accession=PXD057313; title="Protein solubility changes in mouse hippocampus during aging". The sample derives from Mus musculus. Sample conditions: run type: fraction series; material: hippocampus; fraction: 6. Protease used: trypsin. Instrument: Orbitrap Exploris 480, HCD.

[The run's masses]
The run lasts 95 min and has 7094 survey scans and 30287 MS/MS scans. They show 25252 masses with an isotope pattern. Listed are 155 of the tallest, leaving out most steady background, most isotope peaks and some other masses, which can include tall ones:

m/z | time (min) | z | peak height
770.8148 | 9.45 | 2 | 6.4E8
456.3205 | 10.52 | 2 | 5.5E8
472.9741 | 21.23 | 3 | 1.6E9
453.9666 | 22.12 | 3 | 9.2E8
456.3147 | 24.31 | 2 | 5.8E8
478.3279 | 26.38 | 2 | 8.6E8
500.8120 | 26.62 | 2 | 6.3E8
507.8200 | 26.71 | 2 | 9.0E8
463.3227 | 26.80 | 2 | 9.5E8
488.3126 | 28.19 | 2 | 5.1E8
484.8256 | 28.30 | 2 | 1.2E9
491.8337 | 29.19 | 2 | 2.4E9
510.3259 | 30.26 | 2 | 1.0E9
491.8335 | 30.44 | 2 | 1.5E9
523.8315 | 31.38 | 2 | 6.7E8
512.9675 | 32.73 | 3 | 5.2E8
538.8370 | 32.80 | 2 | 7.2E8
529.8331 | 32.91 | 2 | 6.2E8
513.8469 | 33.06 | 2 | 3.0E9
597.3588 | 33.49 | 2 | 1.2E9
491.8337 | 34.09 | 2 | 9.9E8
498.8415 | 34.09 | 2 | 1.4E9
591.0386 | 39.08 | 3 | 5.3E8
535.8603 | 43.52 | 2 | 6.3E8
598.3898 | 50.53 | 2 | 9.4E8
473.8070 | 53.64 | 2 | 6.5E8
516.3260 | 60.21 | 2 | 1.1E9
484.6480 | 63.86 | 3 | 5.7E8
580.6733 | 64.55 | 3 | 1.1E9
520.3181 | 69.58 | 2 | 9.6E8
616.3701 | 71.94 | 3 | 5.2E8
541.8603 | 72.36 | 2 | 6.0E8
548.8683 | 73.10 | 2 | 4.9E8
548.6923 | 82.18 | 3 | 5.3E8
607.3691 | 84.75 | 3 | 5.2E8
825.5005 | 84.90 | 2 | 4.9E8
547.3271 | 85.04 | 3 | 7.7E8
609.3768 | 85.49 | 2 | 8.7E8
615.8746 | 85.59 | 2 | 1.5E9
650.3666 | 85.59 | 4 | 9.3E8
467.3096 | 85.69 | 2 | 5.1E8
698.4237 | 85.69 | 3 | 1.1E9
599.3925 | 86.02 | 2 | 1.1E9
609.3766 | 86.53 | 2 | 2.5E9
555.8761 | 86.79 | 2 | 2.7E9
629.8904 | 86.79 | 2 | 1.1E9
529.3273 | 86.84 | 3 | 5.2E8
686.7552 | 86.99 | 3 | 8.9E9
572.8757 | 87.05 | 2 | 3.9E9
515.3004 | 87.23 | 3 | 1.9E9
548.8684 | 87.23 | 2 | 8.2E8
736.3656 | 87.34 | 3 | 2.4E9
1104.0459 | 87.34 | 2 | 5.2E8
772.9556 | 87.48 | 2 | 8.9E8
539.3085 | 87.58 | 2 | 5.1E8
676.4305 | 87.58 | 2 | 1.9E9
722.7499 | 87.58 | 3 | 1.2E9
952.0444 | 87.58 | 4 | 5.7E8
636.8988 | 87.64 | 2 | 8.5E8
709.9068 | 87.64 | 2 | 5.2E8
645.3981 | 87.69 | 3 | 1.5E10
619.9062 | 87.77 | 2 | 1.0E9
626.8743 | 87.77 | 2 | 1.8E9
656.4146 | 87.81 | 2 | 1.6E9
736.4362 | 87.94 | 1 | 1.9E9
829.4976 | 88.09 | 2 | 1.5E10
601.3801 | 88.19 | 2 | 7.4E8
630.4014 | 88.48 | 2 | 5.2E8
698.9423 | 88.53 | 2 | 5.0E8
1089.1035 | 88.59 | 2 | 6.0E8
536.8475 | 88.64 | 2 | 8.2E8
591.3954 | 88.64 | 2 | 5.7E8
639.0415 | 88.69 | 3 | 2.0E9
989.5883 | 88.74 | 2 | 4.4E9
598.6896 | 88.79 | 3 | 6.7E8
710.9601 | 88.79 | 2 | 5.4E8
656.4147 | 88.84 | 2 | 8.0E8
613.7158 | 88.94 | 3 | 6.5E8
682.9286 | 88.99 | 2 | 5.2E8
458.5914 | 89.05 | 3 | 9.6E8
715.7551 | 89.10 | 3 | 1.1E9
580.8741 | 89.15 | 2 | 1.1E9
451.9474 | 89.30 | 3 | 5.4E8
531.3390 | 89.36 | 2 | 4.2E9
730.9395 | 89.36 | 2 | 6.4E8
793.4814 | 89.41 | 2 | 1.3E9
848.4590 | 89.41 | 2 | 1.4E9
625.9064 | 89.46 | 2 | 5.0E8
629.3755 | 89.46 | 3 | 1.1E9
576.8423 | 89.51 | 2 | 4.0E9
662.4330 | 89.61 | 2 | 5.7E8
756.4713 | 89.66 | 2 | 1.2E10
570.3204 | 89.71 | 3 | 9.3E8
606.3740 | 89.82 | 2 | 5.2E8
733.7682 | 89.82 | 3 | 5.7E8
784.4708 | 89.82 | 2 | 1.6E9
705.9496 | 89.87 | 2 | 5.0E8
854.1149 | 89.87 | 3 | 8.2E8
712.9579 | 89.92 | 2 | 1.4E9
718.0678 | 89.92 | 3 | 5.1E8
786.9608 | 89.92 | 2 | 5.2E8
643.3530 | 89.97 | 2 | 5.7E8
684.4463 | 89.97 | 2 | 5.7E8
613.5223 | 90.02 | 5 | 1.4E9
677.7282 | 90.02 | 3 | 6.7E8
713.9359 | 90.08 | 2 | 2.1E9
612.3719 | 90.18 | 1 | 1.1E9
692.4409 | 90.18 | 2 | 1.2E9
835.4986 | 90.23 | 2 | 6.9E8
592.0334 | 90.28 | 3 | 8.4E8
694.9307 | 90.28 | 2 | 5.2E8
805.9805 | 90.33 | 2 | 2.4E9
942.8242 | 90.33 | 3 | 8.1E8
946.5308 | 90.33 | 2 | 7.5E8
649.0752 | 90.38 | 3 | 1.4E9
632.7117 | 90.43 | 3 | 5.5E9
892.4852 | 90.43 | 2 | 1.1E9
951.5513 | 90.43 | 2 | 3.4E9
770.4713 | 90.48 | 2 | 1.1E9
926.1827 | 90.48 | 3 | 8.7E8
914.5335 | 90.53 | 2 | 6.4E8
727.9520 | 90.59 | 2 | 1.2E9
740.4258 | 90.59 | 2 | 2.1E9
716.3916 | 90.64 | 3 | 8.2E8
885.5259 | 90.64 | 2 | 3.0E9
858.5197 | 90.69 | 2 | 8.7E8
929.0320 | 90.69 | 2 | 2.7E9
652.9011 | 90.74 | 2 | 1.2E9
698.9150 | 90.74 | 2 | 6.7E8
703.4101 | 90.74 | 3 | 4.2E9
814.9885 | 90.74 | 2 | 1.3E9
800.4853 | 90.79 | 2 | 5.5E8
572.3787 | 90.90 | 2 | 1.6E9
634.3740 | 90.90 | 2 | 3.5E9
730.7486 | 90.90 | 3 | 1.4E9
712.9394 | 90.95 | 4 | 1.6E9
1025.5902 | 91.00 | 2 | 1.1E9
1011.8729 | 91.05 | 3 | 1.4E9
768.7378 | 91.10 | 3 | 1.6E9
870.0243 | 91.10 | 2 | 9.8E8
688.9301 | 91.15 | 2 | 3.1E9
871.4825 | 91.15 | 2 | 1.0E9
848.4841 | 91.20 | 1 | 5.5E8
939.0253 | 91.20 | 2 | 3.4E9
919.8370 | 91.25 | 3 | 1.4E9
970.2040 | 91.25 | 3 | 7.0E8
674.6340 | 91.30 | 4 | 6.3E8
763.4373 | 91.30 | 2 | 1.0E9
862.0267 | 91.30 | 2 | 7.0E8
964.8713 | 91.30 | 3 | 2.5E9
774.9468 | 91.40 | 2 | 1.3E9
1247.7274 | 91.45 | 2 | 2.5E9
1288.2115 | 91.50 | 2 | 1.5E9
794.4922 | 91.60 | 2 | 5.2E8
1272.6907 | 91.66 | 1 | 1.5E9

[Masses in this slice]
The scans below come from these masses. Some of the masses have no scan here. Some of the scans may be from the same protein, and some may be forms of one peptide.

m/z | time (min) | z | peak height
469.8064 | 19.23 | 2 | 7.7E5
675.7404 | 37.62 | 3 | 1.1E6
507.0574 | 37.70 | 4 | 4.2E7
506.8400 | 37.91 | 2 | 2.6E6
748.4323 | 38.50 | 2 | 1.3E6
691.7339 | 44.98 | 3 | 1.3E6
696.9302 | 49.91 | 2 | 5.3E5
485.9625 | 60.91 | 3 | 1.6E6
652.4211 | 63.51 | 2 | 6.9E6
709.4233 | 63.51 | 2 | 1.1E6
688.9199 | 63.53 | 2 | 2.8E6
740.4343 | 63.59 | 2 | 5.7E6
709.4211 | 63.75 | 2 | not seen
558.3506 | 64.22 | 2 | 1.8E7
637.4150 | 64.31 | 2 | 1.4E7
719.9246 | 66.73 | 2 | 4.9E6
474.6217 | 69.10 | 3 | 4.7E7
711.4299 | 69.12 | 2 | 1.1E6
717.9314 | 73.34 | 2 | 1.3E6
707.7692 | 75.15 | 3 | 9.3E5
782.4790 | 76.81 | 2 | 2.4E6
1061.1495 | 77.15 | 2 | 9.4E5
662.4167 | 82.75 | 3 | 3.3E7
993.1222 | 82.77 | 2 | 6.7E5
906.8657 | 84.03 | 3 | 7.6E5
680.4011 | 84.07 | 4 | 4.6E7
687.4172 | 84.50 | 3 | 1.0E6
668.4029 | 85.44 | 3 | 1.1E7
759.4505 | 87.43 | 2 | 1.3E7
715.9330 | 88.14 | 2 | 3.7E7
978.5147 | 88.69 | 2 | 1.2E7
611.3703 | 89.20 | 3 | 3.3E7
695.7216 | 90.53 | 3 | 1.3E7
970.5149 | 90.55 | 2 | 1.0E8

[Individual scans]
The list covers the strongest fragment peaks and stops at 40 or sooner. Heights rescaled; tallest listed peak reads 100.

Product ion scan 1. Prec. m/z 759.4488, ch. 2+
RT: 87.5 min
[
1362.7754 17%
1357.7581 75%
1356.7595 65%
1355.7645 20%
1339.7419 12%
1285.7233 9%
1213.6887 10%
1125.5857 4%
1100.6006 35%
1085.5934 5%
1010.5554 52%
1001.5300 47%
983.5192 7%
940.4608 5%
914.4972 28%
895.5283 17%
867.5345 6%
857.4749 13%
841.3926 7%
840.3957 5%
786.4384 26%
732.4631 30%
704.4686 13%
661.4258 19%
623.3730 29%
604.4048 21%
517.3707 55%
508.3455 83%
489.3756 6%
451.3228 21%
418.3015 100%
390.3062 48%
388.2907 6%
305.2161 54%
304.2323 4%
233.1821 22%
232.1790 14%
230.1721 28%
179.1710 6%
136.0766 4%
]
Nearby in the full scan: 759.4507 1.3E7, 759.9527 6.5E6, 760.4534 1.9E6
Proposed peptide: [TMTpro]-IVSGAYDGK[TMTpro] (confidence 0.99)
Source protein: F-box/WD repeat-containing protein 1A (Btrc, Q3ULA2) (or a close relative)
What each peak is:
Y immonium	136.08
tag ion	305.22
a1	390.31
b1	418.30
y1	451.32
a2	489.38
y2	508.35
b2	517.37
b3	604.40
y3	623.37
b4	661.43
a5	704.47
b5	732.46
y4	786.44
y5	857.47
a6	867.53
b6	895.53
y6	914.50
y7-H2O	983.52
y7	1001.53
b7	1010.56
y8	1100.60

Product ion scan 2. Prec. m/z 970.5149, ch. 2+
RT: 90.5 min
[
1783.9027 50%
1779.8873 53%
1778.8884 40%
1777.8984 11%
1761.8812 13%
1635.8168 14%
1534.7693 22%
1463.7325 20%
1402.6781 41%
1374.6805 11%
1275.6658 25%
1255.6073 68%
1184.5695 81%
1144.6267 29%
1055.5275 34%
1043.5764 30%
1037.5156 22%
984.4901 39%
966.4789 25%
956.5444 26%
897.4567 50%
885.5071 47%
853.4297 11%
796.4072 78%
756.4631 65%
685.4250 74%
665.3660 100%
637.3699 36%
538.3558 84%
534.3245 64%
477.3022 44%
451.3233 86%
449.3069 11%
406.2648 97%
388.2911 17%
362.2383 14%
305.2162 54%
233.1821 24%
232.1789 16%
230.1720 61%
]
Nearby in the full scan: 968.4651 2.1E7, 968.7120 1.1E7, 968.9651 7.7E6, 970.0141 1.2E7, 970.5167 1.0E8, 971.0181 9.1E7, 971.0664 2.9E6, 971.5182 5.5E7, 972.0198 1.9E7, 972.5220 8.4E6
Proposed peptide: [TMTpro]-TAGMMTSAEAFSK[TMTpro] (confidence 0.99)
Source protein: Syntaxin-binding protein 5-like (Stxbp5l, Q5DQR4)
What each peak is:
tag ion	305.22
b1	406.26
a2	449.31
y1	451.32
b2	477.30
b3	534.32
y2	538.36
a4	637.37
b4	665.37
y3	685.43
y4	756.46
b5	796.41
y5	885.51
b6	897.46
y6	956.54
b7-H2O	966.48
b7	984.49
b8-H2O	1037.52
y7	1043.58
b8	1055.53
y8	1144.63
b9	1184.57
b10	1255.61
y9	1275.67
a11	1374.68
b11	1402.68
y11	1463.73
y12	1534.77

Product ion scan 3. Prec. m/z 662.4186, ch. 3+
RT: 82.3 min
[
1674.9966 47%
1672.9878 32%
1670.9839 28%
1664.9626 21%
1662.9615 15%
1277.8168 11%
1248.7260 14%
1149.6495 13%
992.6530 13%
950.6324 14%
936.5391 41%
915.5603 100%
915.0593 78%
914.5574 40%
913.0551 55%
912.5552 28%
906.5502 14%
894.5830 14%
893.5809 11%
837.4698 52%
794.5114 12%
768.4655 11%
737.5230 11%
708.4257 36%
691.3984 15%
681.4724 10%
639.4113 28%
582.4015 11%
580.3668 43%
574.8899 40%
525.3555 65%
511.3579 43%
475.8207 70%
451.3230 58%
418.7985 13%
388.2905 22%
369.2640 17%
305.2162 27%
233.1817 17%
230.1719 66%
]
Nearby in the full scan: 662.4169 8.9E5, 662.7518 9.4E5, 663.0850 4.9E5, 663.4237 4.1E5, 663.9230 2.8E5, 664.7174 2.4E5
Proposed peptide: [TMTpro]-K[TMTpro]VNVVEQEK[TMTpro] (confidence 0.99)
Source protein: Alpha-enolase (Eno1, P17182)
What each peak is:
tag ion	305.22
b1(2+)	369.26
b2(2+)	418.80
y1	451.32
b3(2+)	475.82
b4(2+)	525.36
b5(2+)	574.89
y2	580.37
b6(2+)	639.41
y3-NH3	691.40
y3	708.43
b1	737.52
y4	837.47
y5	936.54
b3	950.63
y7	1149.65
y8	1248.73
b6	1277.82

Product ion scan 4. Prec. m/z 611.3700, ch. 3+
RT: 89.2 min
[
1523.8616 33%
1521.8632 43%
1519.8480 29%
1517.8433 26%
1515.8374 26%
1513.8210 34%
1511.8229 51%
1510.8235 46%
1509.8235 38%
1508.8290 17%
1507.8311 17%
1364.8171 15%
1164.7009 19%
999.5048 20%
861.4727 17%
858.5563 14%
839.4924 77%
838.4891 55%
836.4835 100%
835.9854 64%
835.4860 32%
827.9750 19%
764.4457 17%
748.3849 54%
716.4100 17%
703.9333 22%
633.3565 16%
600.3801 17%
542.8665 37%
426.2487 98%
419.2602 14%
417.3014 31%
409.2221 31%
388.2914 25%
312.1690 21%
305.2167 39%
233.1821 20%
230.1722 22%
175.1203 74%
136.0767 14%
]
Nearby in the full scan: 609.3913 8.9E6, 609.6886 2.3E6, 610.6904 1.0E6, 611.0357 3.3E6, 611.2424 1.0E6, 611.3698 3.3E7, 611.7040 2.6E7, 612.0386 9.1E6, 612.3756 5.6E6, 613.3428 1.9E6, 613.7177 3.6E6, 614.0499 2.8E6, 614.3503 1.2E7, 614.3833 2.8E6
Proposed peptide: [TMTpro]-NVDDILK[TMTpro]PPGR (confidence 0.99)
Source protein: YLP motif-containing protein 1 (Ylpm1, D3YWX2)
What each peak is:
y1	175.12
tag ion	305.22
y3-NH3	312.17
y4-NH3	409.22
b1	419.26
y4	426.25
y7(2+)	542.87
y8(2+)	600.38
b3	633.36
b7(2+)	703.93
b4	748.38
y5	858.56
b5	861.47

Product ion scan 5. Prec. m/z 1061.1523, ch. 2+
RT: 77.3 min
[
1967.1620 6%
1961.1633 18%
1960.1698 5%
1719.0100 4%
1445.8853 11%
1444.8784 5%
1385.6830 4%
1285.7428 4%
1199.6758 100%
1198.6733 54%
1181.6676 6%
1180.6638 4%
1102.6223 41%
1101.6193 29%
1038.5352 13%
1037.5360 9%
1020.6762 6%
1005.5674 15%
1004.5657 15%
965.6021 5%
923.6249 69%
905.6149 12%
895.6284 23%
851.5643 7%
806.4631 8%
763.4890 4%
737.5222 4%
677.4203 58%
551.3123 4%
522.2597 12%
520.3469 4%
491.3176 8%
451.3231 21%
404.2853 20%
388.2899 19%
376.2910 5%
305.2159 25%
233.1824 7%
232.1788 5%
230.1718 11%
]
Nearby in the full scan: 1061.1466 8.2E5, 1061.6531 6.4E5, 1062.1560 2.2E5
Proposed peptide: [TMTpro]-VSK[TMTpro]PPPTEPEK[TMTpro] (confidence 0.99)
Source protein: Protein piccolo (Pclo, Q9QYX7)
What each peak is:
tag ion	305.22
a1	376.29
b1	404.29
y1	451.32
b2	491.32
SK[TMTpro] internal	520.35
PPPTE internal	522.26
y7(2+)	551.31
y3	677.42
y4	806.46
a3	895.63
b3-H2O	905.61
b3	923.62
y6	1004.57
y6 iso1	1005.57
b4	1020.68
y7	1101.62
y8-H2O	1180.66
y8-H2O iso1	1181.67
y8	1198.67
b8	1444.88

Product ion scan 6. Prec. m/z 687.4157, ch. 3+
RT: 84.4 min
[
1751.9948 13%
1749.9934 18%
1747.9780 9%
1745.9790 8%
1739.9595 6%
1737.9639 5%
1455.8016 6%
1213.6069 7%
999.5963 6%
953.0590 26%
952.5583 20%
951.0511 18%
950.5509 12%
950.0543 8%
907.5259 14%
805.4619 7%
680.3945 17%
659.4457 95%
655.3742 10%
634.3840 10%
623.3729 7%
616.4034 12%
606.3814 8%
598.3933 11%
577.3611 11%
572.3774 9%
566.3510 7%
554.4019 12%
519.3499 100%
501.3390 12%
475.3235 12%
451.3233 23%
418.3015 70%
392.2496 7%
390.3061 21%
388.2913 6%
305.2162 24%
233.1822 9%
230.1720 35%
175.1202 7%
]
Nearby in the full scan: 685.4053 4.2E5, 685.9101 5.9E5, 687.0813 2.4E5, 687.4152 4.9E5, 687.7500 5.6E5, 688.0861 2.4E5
Proposed peptide: [TMTpro]-STIK[TMTpro]DNINDK[TMTpro] (confidence 0.90)
Source protein: UV radiation resistance-associated protein (Uvrag, Q8K245)
What each peak is:
tag ion	305.22
b1	392.25
y1	451.32
y2	566.35
b5(2+)	577.36
b3	606.38
b6(2+)	634.38
y3	680.39
b9(2+)	805.46
y5	907.53

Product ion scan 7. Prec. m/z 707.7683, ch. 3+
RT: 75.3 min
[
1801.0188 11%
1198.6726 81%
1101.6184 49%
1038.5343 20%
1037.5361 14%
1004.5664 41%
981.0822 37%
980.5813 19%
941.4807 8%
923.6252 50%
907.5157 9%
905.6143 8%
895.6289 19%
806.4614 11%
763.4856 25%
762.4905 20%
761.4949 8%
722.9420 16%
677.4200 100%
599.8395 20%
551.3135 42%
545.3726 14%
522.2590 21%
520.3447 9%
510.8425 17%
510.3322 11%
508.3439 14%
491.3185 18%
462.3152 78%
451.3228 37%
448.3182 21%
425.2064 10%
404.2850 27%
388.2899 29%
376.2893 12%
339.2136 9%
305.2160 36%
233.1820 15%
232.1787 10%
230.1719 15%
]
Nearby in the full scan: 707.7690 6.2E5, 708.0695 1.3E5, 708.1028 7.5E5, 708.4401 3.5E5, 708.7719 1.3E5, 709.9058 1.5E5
The same neutral mass as scan 5, in a different charge state, but 2 min earlier. The peaks in common include that scan's b3, y1, y3, y4, y6, y7, y7(2+) and y8.
Proposed peptide: [TMTpro]-VSK[TMTpro]PPPTEPEK[TMTpro] (confidence 0.99)
Source protein: Protein piccolo (Pclo, Q9QYX7)
What each peak is:
tag ion	305.22
y3(2+)	339.21
a1	376.29
b1	404.29
PPTE internal	425.21
y1	451.32
b3(2+)	462.32
b2	491.32
b4(2+)	510.84
SK[TMTpro] internal	520.34
PPPTE internal	522.26
y7(2+)	551.31
y8(2+)	599.84
y3	677.42
b8(2+)	722.94
y4	806.46
a3	895.63
b3-H2O	905.61
y5	907.52
b3	923.63
y6	1004.57
y7	1101.62
y8	1198.67

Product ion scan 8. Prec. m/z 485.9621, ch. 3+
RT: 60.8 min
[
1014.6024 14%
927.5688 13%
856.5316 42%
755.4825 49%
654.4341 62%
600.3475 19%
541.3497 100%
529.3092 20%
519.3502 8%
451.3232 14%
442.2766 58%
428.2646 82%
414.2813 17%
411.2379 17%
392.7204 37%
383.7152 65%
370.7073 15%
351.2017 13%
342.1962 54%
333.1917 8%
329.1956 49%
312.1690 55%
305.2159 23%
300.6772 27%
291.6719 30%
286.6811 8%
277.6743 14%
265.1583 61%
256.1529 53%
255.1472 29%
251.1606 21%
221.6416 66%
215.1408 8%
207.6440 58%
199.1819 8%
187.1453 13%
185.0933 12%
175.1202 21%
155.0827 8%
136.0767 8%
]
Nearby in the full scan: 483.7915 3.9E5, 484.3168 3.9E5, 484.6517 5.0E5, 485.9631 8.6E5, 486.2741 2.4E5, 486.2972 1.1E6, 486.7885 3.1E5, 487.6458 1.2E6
Proposed peptide: [TMTpro]-HSATTLLVGPR (confidence 0.99)
Source protein: Frmpd3 (Frmpd3, A0A3G0YW97)
What each peak is:
GP internal	155.08
y1	175.12
TL-CO internal	187.15
TL internal	215.14
b1(2+)	221.64
y2-NH3	255.15
b2-H2O(2+)	256.15
b2(2+)	265.16
b3-H2O(2+)	291.67
b3(2+)	300.68
tag ion	305.22
y3-NH3	312.17
y3	329.20
b4-H2O(2+)	342.20
b4(2+)	351.20
b5-H2O(2+)	392.72
y4-NH3	411.24
a1	414.28
y4	428.26
b1	442.28
b2	529.31
y5	541.35
b3	600.35
y6	654.43
y7	755.48
y8	856.53
y9	927.57
y10	1014.60

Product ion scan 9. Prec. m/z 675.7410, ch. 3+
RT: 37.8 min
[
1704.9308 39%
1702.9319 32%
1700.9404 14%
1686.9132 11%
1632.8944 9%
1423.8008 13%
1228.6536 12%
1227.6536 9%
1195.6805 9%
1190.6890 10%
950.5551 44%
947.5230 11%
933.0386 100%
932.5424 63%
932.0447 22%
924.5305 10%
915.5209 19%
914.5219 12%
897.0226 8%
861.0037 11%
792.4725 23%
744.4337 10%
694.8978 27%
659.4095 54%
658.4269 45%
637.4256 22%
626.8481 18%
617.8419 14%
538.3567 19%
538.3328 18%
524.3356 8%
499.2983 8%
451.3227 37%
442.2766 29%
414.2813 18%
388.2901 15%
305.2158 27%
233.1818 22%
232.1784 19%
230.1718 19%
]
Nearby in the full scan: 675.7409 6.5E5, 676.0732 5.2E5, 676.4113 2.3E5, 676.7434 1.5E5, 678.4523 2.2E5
Proposed peptide: [TMTpro]-HGGSK[TMTpro]PTDVSK[TMTpro] (confidence 0.99)
Source protein: Protein piccolo (Pclo, Q9QYX7)
What each peak is:
tag ion	305.22
a1	414.28
b1	442.28
y1	451.32
b2	499.30
b5(2+)	538.33
y2	538.36
y3	637.43
b8(2+)	694.90
b9(2+)	744.43
y10(2+)	792.47
y6-H2O	932.54
y6	950.56

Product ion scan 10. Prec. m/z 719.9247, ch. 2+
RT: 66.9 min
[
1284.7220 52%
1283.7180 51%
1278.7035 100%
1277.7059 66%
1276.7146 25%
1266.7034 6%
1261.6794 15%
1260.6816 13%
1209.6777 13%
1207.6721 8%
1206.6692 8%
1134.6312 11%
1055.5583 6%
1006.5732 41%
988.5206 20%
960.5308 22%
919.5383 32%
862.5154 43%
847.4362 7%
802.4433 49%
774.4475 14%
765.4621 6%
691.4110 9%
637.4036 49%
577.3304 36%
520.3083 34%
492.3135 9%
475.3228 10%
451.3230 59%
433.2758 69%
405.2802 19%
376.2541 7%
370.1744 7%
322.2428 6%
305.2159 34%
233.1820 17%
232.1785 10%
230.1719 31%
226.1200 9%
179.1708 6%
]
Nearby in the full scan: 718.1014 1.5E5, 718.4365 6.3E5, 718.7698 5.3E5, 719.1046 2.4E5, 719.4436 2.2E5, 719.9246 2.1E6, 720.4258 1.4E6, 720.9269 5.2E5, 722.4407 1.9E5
Proposed peptide: [TMTpro]-QSGPQWK[TMTpro] (confidence 0.99)
Source protein: YLP motif-containing protein 1 (Ylpm1, D3YWX2)
What each peak is:
PQ internal	226.12
tag ion	305.22
SGPQ internal	370.17
a1	405.28
b1	433.28
y1	451.32
a2	492.31
b2	520.31
b3	577.33
y2	637.40
y3	765.46
a5	774.45
b5	802.44
y4	862.52
y5	919.54
a6	960.53
b6	988.52
y6	1006.57

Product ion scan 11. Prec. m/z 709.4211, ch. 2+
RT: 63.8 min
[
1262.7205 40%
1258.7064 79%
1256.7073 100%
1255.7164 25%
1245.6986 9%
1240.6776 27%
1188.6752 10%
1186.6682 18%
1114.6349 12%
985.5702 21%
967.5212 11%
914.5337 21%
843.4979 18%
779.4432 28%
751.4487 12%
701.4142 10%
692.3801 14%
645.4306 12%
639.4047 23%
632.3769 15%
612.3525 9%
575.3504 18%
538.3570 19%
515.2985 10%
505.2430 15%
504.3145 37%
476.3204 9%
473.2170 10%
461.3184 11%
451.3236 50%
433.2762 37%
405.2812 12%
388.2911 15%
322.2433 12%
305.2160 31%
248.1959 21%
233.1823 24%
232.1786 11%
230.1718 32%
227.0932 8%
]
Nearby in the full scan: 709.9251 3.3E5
Proposed peptide: [TMTpro]-QAAGFTSK[TMTpro] (confidence 0.99)
Source protein: Sorting nexin-29 (Snx29, Q9D3S3)
What each peak is:
tag ion	305.22
a1	405.28
b1	433.28
y1	451.32
a2	476.32
b2	504.31
y2	538.36
b3	575.35
b4	632.38
y3	639.40
a5	751.45
b5	779.44
y5	843.50
y6	914.53
b7	967.52
y7	985.57

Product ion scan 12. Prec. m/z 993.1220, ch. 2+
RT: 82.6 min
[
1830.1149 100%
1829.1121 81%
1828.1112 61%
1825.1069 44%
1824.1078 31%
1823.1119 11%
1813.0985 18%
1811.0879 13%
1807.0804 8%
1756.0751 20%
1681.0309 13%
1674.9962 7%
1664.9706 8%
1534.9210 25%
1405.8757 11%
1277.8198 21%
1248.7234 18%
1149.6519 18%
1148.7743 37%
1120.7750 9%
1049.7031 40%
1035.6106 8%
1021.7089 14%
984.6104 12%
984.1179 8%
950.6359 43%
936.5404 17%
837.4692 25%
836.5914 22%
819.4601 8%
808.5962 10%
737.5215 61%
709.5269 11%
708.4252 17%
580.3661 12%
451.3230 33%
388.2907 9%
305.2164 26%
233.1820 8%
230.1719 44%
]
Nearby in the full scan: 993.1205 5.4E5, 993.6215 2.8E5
The same neutral mass as scan 3, at another charge and at about the same time. Shared peaks include scan 3's b6, y1, y2, y3, y4, y5, y7 and y8.
Proposed peptide: [TMTpro]-K[TMTpro]VNVVEQEK[TMTpro] (confidence 0.99)
Source protein: Alpha-enolase (Eno1, P17182)
What each peak is:
tag ion	305.22
y1	451.32
y2	580.37
y3	708.43
a1	709.53
b1	737.52
a2	808.60
y4-H2O	819.46
b2	836.59
y4	837.47
y5	936.54
b3	950.64
precursor-H2O(2+)	984.12
precursor-NH3(2+)	984.61
a4	1021.71
y6	1035.61
b4	1049.70
a5	1120.78
b5	1148.77
y7	1149.65
y8	1248.72
b6	1277.82
b7	1405.88
b8	1534.92

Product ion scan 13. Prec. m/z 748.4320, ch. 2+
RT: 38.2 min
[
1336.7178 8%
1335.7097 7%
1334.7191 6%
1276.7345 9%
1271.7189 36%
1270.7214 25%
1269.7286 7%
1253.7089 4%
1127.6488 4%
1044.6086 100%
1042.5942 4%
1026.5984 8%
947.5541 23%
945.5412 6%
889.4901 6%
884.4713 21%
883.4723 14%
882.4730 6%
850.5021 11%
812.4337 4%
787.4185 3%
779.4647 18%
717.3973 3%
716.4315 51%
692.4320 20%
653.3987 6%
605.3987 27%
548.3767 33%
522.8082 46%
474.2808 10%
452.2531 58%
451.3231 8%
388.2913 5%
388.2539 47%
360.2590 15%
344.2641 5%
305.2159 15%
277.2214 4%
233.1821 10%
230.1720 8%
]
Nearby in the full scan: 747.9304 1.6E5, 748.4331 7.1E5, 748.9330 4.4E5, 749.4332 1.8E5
Proposed peptide: [TMTpro]-M[Oxidation]PPASSGPK[TMTpro] (confidence 0.99)
Source protein: Protein piccolo (Pclo, Q9QYX7)
What each peak is:
tag ion	305.22
y1	451.32
b1	452.25
y7(2+)	474.28
y8(2+)	522.81
y2	548.38
y3	605.40
b4-CH4SO	653.40
y4	692.43
precursor-CH4SO(2+)	716.43
b4	717.40
y5	779.46
y6	850.50
y7	947.55
y8-H2O	1026.60
y8	1044.61

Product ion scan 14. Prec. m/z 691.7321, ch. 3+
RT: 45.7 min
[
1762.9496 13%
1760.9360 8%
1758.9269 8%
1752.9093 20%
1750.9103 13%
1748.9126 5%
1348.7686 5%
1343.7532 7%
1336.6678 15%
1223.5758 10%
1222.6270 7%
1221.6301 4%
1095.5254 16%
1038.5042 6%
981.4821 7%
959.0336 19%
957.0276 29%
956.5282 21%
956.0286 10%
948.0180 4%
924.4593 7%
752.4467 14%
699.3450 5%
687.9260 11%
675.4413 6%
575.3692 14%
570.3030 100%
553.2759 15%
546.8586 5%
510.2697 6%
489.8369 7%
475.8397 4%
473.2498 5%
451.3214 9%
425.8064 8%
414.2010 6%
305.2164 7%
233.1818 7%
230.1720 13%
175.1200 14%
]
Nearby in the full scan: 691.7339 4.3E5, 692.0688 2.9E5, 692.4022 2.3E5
Proposed peptide: [TMTpro]-K[TMTpro]LQGGGPQEPPNSR (confidence 0.99)
Source protein: Kinesin light chain (Klc2, Q91YS4)
What each peak is:
y1	175.12
tag ion	305.22
b2(2+)	425.81
y4	473.25
b3(2+)	489.84
b5(2+)	546.86
y5-NH3	553.28
y5	570.30
b6(2+)	575.37
b8(2+)	687.93
y6	699.35
b9(2+)	752.45
y8	924.46
y9	981.48
y10	1038.50
y11	1095.53
y12	1223.58
y13	1336.67

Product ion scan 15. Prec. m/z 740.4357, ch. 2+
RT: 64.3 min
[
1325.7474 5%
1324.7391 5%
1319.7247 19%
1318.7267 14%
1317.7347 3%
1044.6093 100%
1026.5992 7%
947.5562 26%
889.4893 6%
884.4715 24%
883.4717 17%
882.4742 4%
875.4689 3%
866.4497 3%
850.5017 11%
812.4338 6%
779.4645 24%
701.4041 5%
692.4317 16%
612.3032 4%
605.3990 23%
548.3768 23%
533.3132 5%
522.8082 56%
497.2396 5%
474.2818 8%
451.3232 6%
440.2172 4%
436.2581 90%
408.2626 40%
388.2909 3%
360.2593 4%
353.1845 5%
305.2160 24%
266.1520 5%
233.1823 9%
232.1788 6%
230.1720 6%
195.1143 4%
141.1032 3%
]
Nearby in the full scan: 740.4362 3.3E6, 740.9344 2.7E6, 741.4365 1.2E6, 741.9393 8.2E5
Compared with scan 13, this peptide measures about 15.99 Da lighter. Recurring here: scan 13's y3, y4, y5, y6, y7, y7(2+), y8 and y8(2+). Shifted by that mass: that scan's b1 to 436.26, b4 to 701.40.
Proposed peptide: [TMTpro]-MPPASSGPK[TMTpro] (confidence 0.99)
Source protein: Protein piccolo (Pclo, Q9QYX7)
What each peak is:
PP internal	195.11
PPA internal	266.15
tag ion	305.22
PPAS internal	353.18
a1	408.26
b1	436.26
PPASS internal	440.22
y1	451.32
y7(2+)	474.28
PPASSG internal	497.24
y8(2+)	522.81
b2	533.31
y2	548.38
y3	605.40
y4	692.43
b4	701.40
y5	779.46
y6	850.50
b6	875.47
y7	947.56
y8-H2O	1026.60
y8	1044.61

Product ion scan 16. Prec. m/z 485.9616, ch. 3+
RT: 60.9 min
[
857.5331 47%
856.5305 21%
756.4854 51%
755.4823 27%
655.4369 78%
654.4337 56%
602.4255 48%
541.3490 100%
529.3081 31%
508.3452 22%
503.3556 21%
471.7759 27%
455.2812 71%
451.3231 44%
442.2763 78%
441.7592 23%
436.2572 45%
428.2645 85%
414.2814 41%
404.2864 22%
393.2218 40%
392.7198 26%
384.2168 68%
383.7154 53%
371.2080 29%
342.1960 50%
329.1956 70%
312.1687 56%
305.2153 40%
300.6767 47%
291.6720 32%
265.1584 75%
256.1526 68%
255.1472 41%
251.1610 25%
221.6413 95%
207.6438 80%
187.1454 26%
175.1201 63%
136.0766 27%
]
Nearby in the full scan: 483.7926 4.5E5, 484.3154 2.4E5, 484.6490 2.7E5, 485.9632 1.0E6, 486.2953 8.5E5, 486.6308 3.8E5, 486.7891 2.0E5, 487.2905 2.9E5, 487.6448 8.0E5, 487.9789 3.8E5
The same precursor as scan 8 and at about the same time. Recurring here: that scan's b3(2+), y1, y3, y4, y5, y6, y7 and y8.
Proposed peptide: [TMTpro]-HSATTLLVGPR (confidence 0.99)
Source protein: Frmpd3 (Frmpd3, A0A3G0YW97)
What each peak is:
y1	175.12
b1(2+)	221.64
y2-NH3	255.15
b2-H2O(2+)	256.15
b2(2+)	265.16
b3-H2O(2+)	291.67
b3(2+)	300.68
tag ion	305.22
y3-NH3	312.17
y3	329.20
b4-H2O(2+)	342.20
b5-H2O(2+)	392.72
a1	414.28
y4	428.26
b1	442.28
y9-H2O(2+)	455.28
b2	529.31
y5	541.35
y6	654.43
y7	755.48
y8	856.53

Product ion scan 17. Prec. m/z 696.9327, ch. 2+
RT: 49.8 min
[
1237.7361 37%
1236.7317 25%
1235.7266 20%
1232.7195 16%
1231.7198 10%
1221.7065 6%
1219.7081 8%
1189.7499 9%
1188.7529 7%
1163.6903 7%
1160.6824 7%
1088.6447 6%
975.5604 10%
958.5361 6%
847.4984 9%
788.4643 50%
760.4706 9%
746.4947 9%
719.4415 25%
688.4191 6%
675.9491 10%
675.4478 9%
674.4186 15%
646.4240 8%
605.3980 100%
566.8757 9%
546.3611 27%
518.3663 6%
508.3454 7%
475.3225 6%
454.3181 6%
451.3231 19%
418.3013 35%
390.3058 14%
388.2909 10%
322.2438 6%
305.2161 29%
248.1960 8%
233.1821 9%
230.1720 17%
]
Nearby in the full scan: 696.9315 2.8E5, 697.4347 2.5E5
Proposed peptide: [TMTpro]-LQQNPGK[TMTpro] (confidence 0.99)
Source protein: TBC1 domain family member 10A (Tbc1d10a, P58802)
What each peak is:
tag ion	305.22
a1	390.31
b1	418.30
y1	451.32
y2	508.35
a2	518.37
b2	546.36
y3	605.40
a3	646.42
b3	674.42
precursor-NH3(2+)	688.42
y4	719.44
a4	760.47
b4	788.46
y5	847.50
y6-NH3	958.54
y6	975.56

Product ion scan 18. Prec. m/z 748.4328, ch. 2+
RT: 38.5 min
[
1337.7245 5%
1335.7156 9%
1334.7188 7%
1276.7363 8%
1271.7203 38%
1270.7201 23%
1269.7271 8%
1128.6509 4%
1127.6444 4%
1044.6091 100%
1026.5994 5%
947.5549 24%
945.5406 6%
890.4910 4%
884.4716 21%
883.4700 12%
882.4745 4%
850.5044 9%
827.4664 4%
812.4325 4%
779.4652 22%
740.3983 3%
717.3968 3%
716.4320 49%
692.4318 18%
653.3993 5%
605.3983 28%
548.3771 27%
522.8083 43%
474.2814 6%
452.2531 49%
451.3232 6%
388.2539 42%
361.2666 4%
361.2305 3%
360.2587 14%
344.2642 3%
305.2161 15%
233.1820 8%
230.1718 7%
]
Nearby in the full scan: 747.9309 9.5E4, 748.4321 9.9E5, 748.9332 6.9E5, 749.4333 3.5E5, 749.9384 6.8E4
The same precursor as scan 13 and at about the same time. The peaks in common include that scan's y3, y4, y5, y6, y7, y7(2+), y8 and y8(2+).
Proposed peptide: [TMTpro]-M[Oxidation]PPASSGPK[TMTpro] (confidence 0.99)
Source protein: Protein piccolo (Pclo, Q9QYX7)
What each peak is:
tag ion	305.22
y1	451.32
b1	452.25
y7(2+)	474.28
y8(2+)	522.81
y2	548.38
y3	605.40
b4-CH4SO	653.40
y4	692.43
precursor-CH4SO(2+)	716.43
b4	717.40
y5	779.47
b6-CH4SO	827.47
y6	850.50
y7	947.55
y8-H2O	1026.60
y8	1044.61

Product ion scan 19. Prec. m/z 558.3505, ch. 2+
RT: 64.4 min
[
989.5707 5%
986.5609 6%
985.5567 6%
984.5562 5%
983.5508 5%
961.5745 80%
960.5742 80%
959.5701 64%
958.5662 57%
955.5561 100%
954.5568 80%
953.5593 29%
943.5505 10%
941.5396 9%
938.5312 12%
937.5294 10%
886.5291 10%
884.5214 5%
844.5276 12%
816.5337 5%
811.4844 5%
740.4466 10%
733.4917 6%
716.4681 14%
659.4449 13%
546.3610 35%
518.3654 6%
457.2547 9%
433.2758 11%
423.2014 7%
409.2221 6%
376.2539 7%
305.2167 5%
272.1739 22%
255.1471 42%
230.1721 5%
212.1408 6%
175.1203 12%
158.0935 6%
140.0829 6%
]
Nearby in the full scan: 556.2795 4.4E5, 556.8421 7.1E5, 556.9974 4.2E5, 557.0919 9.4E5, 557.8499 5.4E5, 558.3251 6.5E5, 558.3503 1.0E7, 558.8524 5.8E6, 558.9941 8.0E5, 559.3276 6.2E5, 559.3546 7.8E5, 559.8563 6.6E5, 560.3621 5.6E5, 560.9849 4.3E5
Proposed peptide: [TMTpro]-AGLLGQPR (confidence 0.99)
Source protein: Mitochondrial import inner membrane translocase subunit Tim9 (Timm9, Q9WV98)
What each peak is:
y1-NH3	158.09
y1	175.12
y2-NH3	255.15
y2	272.17
tag ion	305.22
b1	376.25
b2	433.28
y4	457.25
a3	518.37
b3	546.36
b4	659.44
b5	716.47
y7	740.45
a6	816.53
b6	844.53

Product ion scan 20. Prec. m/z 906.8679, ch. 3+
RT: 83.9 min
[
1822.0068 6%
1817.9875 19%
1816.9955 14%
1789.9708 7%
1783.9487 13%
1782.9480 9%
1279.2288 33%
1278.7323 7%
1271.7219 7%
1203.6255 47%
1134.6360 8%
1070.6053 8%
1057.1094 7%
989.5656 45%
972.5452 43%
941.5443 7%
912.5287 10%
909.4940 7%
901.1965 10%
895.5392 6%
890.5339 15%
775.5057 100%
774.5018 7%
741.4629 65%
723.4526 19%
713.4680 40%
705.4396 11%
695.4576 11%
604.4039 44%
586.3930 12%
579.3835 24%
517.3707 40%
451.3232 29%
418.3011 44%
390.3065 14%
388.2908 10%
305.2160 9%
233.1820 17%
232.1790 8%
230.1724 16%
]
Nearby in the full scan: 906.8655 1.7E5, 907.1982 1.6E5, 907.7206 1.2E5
Proposed peptide: [TMTpro]-IVSHPGPTSESK[TMTpro]DPVQK[TMTpro] (confidence 0.99)
Source protein: Protein piccolo (Pclo, Q9QYX7)
What each peak is:
tag ion	305.22
a1	390.31
b1	418.30
y1	451.32
b2	517.37
y2	579.38
b3-H2O	586.39
b3	604.40
y7(2+)	705.44
a4	713.47
b4-H2O	723.45
b4	741.46
y4	775.51
y5	890.53
b6	895.54
precursor-NH3(3+)	901.20
y11(2+)	912.53
b13(2+)	972.55
y13(2+)	989.57
b15(2+)	1070.61
b16(2+)	1134.64

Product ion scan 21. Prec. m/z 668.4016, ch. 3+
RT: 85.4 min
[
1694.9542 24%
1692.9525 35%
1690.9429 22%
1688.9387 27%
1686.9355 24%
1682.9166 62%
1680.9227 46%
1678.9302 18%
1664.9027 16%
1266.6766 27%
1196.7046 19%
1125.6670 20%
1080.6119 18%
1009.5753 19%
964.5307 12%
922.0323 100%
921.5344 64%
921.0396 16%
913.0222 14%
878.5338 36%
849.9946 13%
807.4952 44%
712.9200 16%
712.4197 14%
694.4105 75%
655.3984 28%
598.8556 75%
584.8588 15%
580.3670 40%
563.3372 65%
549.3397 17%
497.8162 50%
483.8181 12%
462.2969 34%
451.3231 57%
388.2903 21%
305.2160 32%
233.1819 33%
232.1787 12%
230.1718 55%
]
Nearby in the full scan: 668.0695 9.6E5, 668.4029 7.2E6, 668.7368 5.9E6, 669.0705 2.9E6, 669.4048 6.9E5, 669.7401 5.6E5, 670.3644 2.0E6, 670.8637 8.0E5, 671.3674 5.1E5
Proposed peptide: [TMTpro]-K[TMTpro]GEAMALNEK[TMTpro] (confidence 0.99)
Source protein: G protein-coupled receptor kinase 6 (Grk6, O70293) (or a close relative)
What each peak is:
tag ion	305.22
y1	451.32
b3(2+)	462.30
b4(2+)	497.82
b5(2+)	563.34
y2	580.37
b6(2+)	598.86
b7(2+)	655.40
y3	694.41
b8(2+)	712.42
b8(2+) iso1	712.92
y4	807.50
y5	878.53
y6	1009.58
y7	1080.61
b5	1125.67
b6	1196.70
y9	1266.68

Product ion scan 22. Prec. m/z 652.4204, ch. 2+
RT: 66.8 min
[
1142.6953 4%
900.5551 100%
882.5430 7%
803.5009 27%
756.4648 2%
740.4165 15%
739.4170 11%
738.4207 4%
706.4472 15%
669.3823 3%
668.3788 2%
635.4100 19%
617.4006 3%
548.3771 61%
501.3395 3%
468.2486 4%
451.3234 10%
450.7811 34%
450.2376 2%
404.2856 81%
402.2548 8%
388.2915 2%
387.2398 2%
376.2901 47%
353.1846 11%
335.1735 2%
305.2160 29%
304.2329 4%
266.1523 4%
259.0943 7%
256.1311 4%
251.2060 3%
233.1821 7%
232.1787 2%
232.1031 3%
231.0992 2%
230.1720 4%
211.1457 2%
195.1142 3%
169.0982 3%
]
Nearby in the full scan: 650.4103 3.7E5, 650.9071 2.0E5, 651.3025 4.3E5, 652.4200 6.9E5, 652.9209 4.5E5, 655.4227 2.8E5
Proposed peptide: [TMTpro]-VPPASPK[TMTpro] (confidence 0.99)
Source protein: Protein piccolo (Pclo, Q9QYX7)
What each peak is:
PA internal	169.10
PP internal	195.11
PAS internal	256.13
PPA internal	266.15
tag ion	305.22
PPAS internal	353.18
a1	376.29
y5(2+)	402.25
b1	404.29
PPASP internal	450.24
y6(2+)	450.78
y1	451.32
b2	501.34
y2	548.38
y3-H2O	617.40
y3	635.41
y4	706.45
b5	756.46
y5	803.50
y6-H2O	882.54
y6	900.56

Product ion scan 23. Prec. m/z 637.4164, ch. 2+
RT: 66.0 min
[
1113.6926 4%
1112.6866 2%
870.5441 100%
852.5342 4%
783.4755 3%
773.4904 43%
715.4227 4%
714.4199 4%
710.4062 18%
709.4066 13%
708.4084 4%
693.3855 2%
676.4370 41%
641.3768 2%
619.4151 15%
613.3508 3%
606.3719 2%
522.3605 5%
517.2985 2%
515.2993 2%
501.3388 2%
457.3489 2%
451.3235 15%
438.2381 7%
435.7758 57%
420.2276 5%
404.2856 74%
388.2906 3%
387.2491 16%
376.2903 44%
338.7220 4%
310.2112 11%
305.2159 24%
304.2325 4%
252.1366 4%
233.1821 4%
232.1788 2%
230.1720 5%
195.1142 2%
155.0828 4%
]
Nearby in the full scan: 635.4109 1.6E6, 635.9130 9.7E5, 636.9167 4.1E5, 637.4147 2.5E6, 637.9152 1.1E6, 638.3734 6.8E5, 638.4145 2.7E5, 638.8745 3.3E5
Proposed peptide: [TMTpro]-VPPGPAK[TMTpro] (confidence 0.99)
Source protein: Protein piccolo (Pclo, Q9QYX7)
What each peak is:
PG internal	155.08
PP internal	195.11
PPG internal	252.14
tag ion	305.22
y4(2+)	338.72
a1	376.29
y5(2+)	387.25
b1	404.29
PPGPA internal	420.23
y6(2+)	435.78
y1	451.32
b2	501.34
y2	522.36
y3	619.42
y4	676.44
y5	773.49
y6	870.54

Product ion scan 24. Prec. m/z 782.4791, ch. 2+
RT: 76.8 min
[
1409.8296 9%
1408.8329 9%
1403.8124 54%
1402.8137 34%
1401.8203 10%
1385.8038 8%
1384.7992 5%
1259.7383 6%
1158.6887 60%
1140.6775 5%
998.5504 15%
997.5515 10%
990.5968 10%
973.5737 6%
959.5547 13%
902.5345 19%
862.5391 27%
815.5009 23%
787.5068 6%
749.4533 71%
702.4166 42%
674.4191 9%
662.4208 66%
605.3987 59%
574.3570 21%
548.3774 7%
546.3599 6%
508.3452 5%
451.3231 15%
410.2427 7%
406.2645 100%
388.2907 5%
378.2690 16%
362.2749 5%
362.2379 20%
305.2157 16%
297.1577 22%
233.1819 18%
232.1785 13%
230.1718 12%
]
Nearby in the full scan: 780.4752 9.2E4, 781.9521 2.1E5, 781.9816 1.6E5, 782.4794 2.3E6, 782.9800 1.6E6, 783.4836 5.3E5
Proposed peptide: [TMTpro]-TPAQLSGPGK[TMTpro] (confidence 0.99)
Source protein: Protein piccolo (Pclo, Q9QYX7)
What each peak is:
PAQ internal	297.16
tag ion	305.22
a1	378.27
b1	406.26
PAQL internal	410.24
y1	451.32
y2	508.35
a3	546.36
b3	574.36
y3	605.40
y4	662.42
a4	674.42
b4	702.42
y5	749.45
a5	787.51
b5	815.50
y6	862.54
b6	902.53
b7	959.55
y7-NH3	973.57
y7	990.60
y9-H2O	1140.68
y9	1158.69

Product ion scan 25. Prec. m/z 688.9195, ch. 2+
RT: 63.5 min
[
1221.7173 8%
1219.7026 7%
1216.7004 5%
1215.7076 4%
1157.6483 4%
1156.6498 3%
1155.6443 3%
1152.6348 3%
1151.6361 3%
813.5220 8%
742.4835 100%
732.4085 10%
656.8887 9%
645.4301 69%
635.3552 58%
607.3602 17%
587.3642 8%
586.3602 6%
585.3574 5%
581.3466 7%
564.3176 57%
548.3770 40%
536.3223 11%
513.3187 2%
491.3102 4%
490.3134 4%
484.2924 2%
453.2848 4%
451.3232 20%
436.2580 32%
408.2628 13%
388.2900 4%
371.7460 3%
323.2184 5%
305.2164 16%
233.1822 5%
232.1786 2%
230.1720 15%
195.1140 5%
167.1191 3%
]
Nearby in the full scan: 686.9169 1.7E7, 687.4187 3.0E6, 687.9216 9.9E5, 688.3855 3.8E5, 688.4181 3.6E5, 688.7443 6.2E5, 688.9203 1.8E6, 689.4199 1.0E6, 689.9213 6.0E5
Proposed peptide: [TMTpro]-MQAPPPK[TMTpro] (confidence 0.99)
Source protein: Protein PRRC2A (Prrc2a, Q7TSC1)
What each peak is:
PP-CO internal	167.12
PP internal	195.11
tag ion	305.22
y4(2+)	371.75
a1	408.26
b1	436.26
y1	451.32
a2	536.32
y2	548.38
b2	564.32
a3	607.36
b3	635.36
y3	645.43
b4	732.41
y4	742.48
y5	813.52

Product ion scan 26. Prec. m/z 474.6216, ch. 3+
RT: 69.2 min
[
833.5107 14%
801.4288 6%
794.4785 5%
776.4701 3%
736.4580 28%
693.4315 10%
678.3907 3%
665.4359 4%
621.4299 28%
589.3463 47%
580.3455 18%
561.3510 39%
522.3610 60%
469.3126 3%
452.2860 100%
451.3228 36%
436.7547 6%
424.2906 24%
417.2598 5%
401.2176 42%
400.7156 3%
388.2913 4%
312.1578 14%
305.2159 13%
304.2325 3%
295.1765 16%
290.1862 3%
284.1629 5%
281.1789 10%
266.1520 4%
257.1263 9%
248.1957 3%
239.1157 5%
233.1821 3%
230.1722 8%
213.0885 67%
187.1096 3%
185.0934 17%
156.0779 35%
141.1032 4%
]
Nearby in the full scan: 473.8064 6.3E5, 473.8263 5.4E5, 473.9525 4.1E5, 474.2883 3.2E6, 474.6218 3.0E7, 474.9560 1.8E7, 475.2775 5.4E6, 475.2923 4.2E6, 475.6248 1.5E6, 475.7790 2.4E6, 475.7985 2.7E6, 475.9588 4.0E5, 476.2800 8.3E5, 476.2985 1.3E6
Proposed peptide: [TMTpro]-FHPDVAK[TMTpro] (confidence 0.99)
Source protein: Kinesin light chain (Klc2, Q91YS4)
What each peak is:
PD-CO internal	185.09
PD internal	213.09
b2(2+)	295.18
tag ion	305.22
PDV internal	312.16
b4(2+)	401.22
y5(2+)	417.26
a1	424.29
y1	451.32
b1	452.29
y2	522.36
a2	561.35
b2	589.35
y3	621.43
y4	736.46
b4	801.43
y5	833.51

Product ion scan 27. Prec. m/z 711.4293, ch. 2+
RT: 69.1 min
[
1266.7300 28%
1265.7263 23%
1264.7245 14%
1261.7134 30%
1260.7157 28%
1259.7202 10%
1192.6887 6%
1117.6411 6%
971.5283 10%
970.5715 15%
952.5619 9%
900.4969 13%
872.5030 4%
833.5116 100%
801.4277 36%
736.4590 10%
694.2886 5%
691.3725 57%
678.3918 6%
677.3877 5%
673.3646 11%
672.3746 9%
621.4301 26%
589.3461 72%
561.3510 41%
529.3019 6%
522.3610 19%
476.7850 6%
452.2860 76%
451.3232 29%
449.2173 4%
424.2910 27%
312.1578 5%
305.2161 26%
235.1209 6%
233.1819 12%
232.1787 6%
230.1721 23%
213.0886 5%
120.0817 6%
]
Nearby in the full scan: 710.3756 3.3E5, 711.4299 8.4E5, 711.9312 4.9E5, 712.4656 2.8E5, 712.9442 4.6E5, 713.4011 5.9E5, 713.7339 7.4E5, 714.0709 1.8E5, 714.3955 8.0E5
The same neutral mass as scan 26, at another charge and at about the same time. Recurring here: scan 26's b1, b2, b4, y1, y2, y3, y4 and y5.
Proposed peptide: [TMTpro]-FHPDVAK[TMTpro] (confidence 0.99)
Source protein: Kinesin light chain (Klc2, Q91YS4)
What each peak is:
F immonium	120.08
PD internal	213.09
HP internal	235.12
tag ion	305.22
PDV internal	312.16
a1	424.29
HPDV internal	449.22
y1	451.32
b1	452.29
y6-H2O(2+)	476.79
y2	522.36
a2	561.35
b2	589.35
y3	621.43
y4	736.46
b4	801.43
y5	833.51
a5	872.50
b5	900.50
y6-H2O	952.56
y6	970.57
b6	971.53

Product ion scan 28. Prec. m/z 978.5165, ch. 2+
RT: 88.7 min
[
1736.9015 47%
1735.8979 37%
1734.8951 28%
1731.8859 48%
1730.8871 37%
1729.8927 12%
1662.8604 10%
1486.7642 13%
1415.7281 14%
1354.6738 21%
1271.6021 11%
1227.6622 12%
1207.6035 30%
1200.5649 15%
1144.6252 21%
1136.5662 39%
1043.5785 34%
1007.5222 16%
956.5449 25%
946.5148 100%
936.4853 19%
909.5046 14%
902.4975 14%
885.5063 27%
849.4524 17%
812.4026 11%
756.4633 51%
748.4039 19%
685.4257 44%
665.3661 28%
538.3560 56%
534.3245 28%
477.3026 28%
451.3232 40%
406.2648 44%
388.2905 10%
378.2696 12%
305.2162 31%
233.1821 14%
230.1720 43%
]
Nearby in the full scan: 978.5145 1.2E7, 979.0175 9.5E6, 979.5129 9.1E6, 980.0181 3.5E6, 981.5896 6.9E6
Compared with scan 2, the neutral mass is about 16.00 Da heavier. The peaks in common include that scan's y1, y2, y3, y4, y5, y6, y7 and y8. Moved by the same mass: that scan's b5 to 812.40, b9 to 1200.56, b10 to 1271.60.
Proposed peptide: [TMTpro]-TAGMM[Oxidation]TSAEAFSK[TMTpro] (confidence 0.98)
Source protein: Syntaxin-binding protein 5-like (Stxbp5l, Q5DQR4)
What each peak is:
tag ion	305.22
a1	378.27
b1	406.26
y1	451.32
b2	477.30
b3	534.32
y2	538.36
b4	665.37
y3	685.43
b5-CH4SO	748.40
y4	756.46
b5	812.40
b6-CH4SO	849.45
y5	885.51
b7-CH4SO	936.49
precursor-CH4SO(2+)	946.51
y6	956.54
b8-CH4SO	1007.52
y7	1043.58
b9-CH4SO	1136.57
y8	1144.63
b9	1200.56
b10-CH4SO	1207.60
y9-CH4SO	1227.66
b10	1271.60
b11-CH4SO	1354.67
y11-CH4SO	1415.73
y12-CH4SO	1486.76

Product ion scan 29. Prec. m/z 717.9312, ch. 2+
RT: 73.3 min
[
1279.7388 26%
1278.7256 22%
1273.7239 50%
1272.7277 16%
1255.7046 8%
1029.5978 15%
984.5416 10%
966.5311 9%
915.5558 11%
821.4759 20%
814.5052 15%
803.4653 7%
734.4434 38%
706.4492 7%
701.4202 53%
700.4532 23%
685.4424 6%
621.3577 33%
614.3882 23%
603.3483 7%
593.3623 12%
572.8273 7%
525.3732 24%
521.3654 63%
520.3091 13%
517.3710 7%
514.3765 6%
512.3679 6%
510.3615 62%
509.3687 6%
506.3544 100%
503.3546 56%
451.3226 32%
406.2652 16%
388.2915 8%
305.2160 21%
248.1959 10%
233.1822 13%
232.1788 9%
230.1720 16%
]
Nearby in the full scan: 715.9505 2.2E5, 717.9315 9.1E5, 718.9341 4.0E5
Proposed peptide: [TMTpro]-TNTISYK[TMTpro] (confidence 0.99)
Source protein: DENN domain containing 4A (Dennd4a, E9Q8V6)
What each peak is:
tag ion	305.22
b1	406.27
y1	451.32
b2	520.31
a3	593.36
b3-H2O	603.35
y2	614.39
b3	621.36
y3	701.42
a4	706.45
b4	734.44
b5-H2O	803.47
y4	814.51
b5	821.48
y5	915.56
b6-H2O	966.53
b6	984.54
y6	1029.60

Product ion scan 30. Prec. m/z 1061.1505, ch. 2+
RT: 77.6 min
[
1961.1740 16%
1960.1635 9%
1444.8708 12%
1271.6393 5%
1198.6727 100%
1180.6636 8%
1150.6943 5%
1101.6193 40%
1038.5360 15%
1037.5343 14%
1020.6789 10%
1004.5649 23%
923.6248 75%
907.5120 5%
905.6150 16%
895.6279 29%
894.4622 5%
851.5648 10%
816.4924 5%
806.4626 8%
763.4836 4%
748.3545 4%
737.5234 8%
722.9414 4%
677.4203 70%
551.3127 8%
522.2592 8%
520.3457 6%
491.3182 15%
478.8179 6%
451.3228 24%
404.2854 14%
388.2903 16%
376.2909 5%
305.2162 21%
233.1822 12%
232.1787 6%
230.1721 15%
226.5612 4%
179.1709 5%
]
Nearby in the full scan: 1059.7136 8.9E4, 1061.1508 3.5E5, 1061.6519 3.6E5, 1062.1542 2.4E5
The same neutral mass as scan 7, at another charge, but 2 min later. Recurring here: that scan's y1, y3, y4, y5, y6, y7, y7(2+) and y8.
Proposed peptide: [TMTpro]-VSK[TMTpro]PPPTEPEK[TMTpro] (confidence 0.99)
Source protein: Protein piccolo (Pclo, Q9QYX7)
What each peak is:
tag ion	305.22
a1	376.29
b1	404.29
y1	451.32
b2	491.32
SK[TMTpro] internal	520.35
PPPTE internal	522.26
y7(2+)	551.31
y3	677.42
b8(2+)	722.94
y4	806.46
a3	895.63
b3-H2O	905.62
y5	907.51
b3	923.62
y6	1004.56
b4	1020.68
y7	1101.62
y8-H2O	1180.66
y8	1198.67
b8	1444.87

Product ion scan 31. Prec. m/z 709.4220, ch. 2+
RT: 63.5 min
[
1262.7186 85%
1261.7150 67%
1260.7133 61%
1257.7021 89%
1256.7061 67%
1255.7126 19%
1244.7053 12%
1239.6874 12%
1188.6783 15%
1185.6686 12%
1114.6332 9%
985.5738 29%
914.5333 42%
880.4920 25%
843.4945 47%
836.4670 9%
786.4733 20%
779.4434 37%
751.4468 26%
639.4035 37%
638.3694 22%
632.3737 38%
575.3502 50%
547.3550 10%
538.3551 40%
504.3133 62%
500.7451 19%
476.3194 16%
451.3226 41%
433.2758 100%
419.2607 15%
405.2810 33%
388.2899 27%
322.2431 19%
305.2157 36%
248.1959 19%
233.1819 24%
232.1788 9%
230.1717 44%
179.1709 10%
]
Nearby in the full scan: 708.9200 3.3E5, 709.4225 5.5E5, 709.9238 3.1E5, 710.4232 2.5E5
Same precursor as scan 11 and at about the same time. Shared peaks include scan 11's b4, b5, y1, y2, y3, y5, y6 and y7.
Proposed peptide: [TMTpro]-QAAGFTSK[TMTpro] (confidence 0.99)
Source protein: Sorting nexin-29 (Snx29, Q9D3S3)
What each peak is:
tag ion	305.22
a1	405.28
b1	433.28
y1	451.32
a2	476.32
b2	504.31
y2	538.36
a3	547.36
b3	575.35
b4	632.37
y3	639.40
a5	751.45
b5	779.44
y4	786.47
y5	843.49
b6	880.49
y6	914.53
y7	985.57

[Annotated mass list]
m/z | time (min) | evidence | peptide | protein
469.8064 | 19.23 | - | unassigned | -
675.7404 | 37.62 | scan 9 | [TMTpro]-HGGSK[TMTpro]PTDVSK[TMTpro] | Pclo
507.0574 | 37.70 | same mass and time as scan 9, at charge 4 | [TMTpro]-HGGSK[TMTpro]PTDVSK[TMTpro] | Pclo
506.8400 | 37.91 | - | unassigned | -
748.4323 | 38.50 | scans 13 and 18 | [TMTpro]-M[Oxidation]PPASSGPK[TMTpro] | Pclo
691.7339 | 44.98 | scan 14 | [TMTpro]-K[TMTpro]LQGGGPQEPPNSR | Klc2
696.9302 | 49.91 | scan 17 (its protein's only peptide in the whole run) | [TMTpro]-LQQNPGK[TMTpro] | Tbc1d10a (rests on one peptide)
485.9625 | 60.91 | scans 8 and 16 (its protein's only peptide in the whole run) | [TMTpro]-HSATTLLVGPR | Frmpd3 (rests on one peptide)
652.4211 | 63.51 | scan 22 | [TMTpro]-VPPASPK[TMTpro] | Pclo
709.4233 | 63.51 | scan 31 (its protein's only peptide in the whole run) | [TMTpro]-QAAGFTSK[TMTpro] | Snx29 (rests on one peptide)
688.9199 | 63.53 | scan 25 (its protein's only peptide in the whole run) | [TMTpro]-MQAPPPK[TMTpro] | Prrc2a (rests on one peptide)
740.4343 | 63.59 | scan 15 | [TMTpro]-MPPASSGPK[TMTpro] | Pclo
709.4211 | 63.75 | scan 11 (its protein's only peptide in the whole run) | [TMTpro]-QAAGFTSK[TMTpro] | Snx29 (rests on one peptide)
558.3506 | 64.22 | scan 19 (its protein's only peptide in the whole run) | [TMTpro]-AGLLGQPR | Timm9 (rests on one peptide)
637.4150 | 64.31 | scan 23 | [TMTpro]-VPPGPAK[TMTpro] | Pclo
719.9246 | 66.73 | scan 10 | [TMTpro]-QSGPQWK[TMTpro] | Ylpm1
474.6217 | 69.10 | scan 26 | [TMTpro]-FHPDVAK[TMTpro] | Klc2
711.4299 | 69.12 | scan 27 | [TMTpro]-FHPDVAK[TMTpro] | Klc2
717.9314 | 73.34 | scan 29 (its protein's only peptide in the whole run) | [TMTpro]-TNTISYK[TMTpro] | Dennd4a (rests on one peptide)
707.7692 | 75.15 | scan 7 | [TMTpro]-VSK[TMTpro]PPPTEPEK[TMTpro] | Pclo
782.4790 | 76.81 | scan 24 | [TMTpro]-TPAQLSGPGK[TMTpro] | Pclo
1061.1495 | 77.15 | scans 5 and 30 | [TMTpro]-VSK[TMTpro]PPPTEPEK[TMTpro] | Pclo
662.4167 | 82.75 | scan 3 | [TMTpro]-K[TMTpro]VNVVEQEK[TMTpro] | Eno1
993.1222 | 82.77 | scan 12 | [TMTpro]-K[TMTpro]VNVVEQEK[TMTpro] | Eno1
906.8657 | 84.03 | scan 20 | [TMTpro]-IVSHPGPTSESK[TMTpro]DPVQK[TMTpro] | Pclo
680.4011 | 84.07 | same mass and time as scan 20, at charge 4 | [TMTpro]-IVSHPGPTSESK[TMTpro]DPVQK[TMTpro] | Pclo
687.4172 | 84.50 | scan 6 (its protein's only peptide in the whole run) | [TMTpro]-STIK[TMTpro]DNINDK[TMTpro] | Uvrag (rests on one peptide)
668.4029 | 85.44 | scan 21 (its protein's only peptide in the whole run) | [TMTpro]-K[TMTpro]GEAMALNEK[TMTpro] | Grk6 (or a close relative) (rests on one peptide)
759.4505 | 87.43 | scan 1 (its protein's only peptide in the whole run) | [TMTpro]-IVSGAYDGK[TMTpro] | Btrc (or a close relative) (rests on one peptide)
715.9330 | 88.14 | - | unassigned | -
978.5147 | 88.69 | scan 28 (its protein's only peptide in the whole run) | [TMTpro]-TAGMM[Oxidation]TSAEAFSK[TMTpro] | Stxbp5l (rests on one peptide)
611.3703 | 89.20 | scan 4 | [TMTpro]-NVDDILK[TMTpro]PPGR | Ylpm1
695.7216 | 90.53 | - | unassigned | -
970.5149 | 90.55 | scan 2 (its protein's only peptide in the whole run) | [TMTpro]-TAGMMTSAEAFSK[TMTpro] | Stxbp5l (rests on one peptide)

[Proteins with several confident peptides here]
- Scans 4 and 10: 2 peptides of YLP motif-containing protein 1 (Ylpm1, D3YWX2). These scans cover residues 827-833 and 1811-1821 of its 2139 residues.
- Scans 5, 7, 9, 13, 15, 18, 20, 22, 23, 24 and 30: 7 peptides of Protein piccolo (Pclo, Q9QYX7). These scans cover residues 338-344, 374-383, 773-789, 970-980, 1063-1071, 3594-3600 and 4606-4616 of its 5068 residues.
- Scans 14, 26 and 27: 2 peptides of Kinesin light chain (Klc2, Q91YS4). These scans cover residues 319-325 and 560-573 of its 619 residues.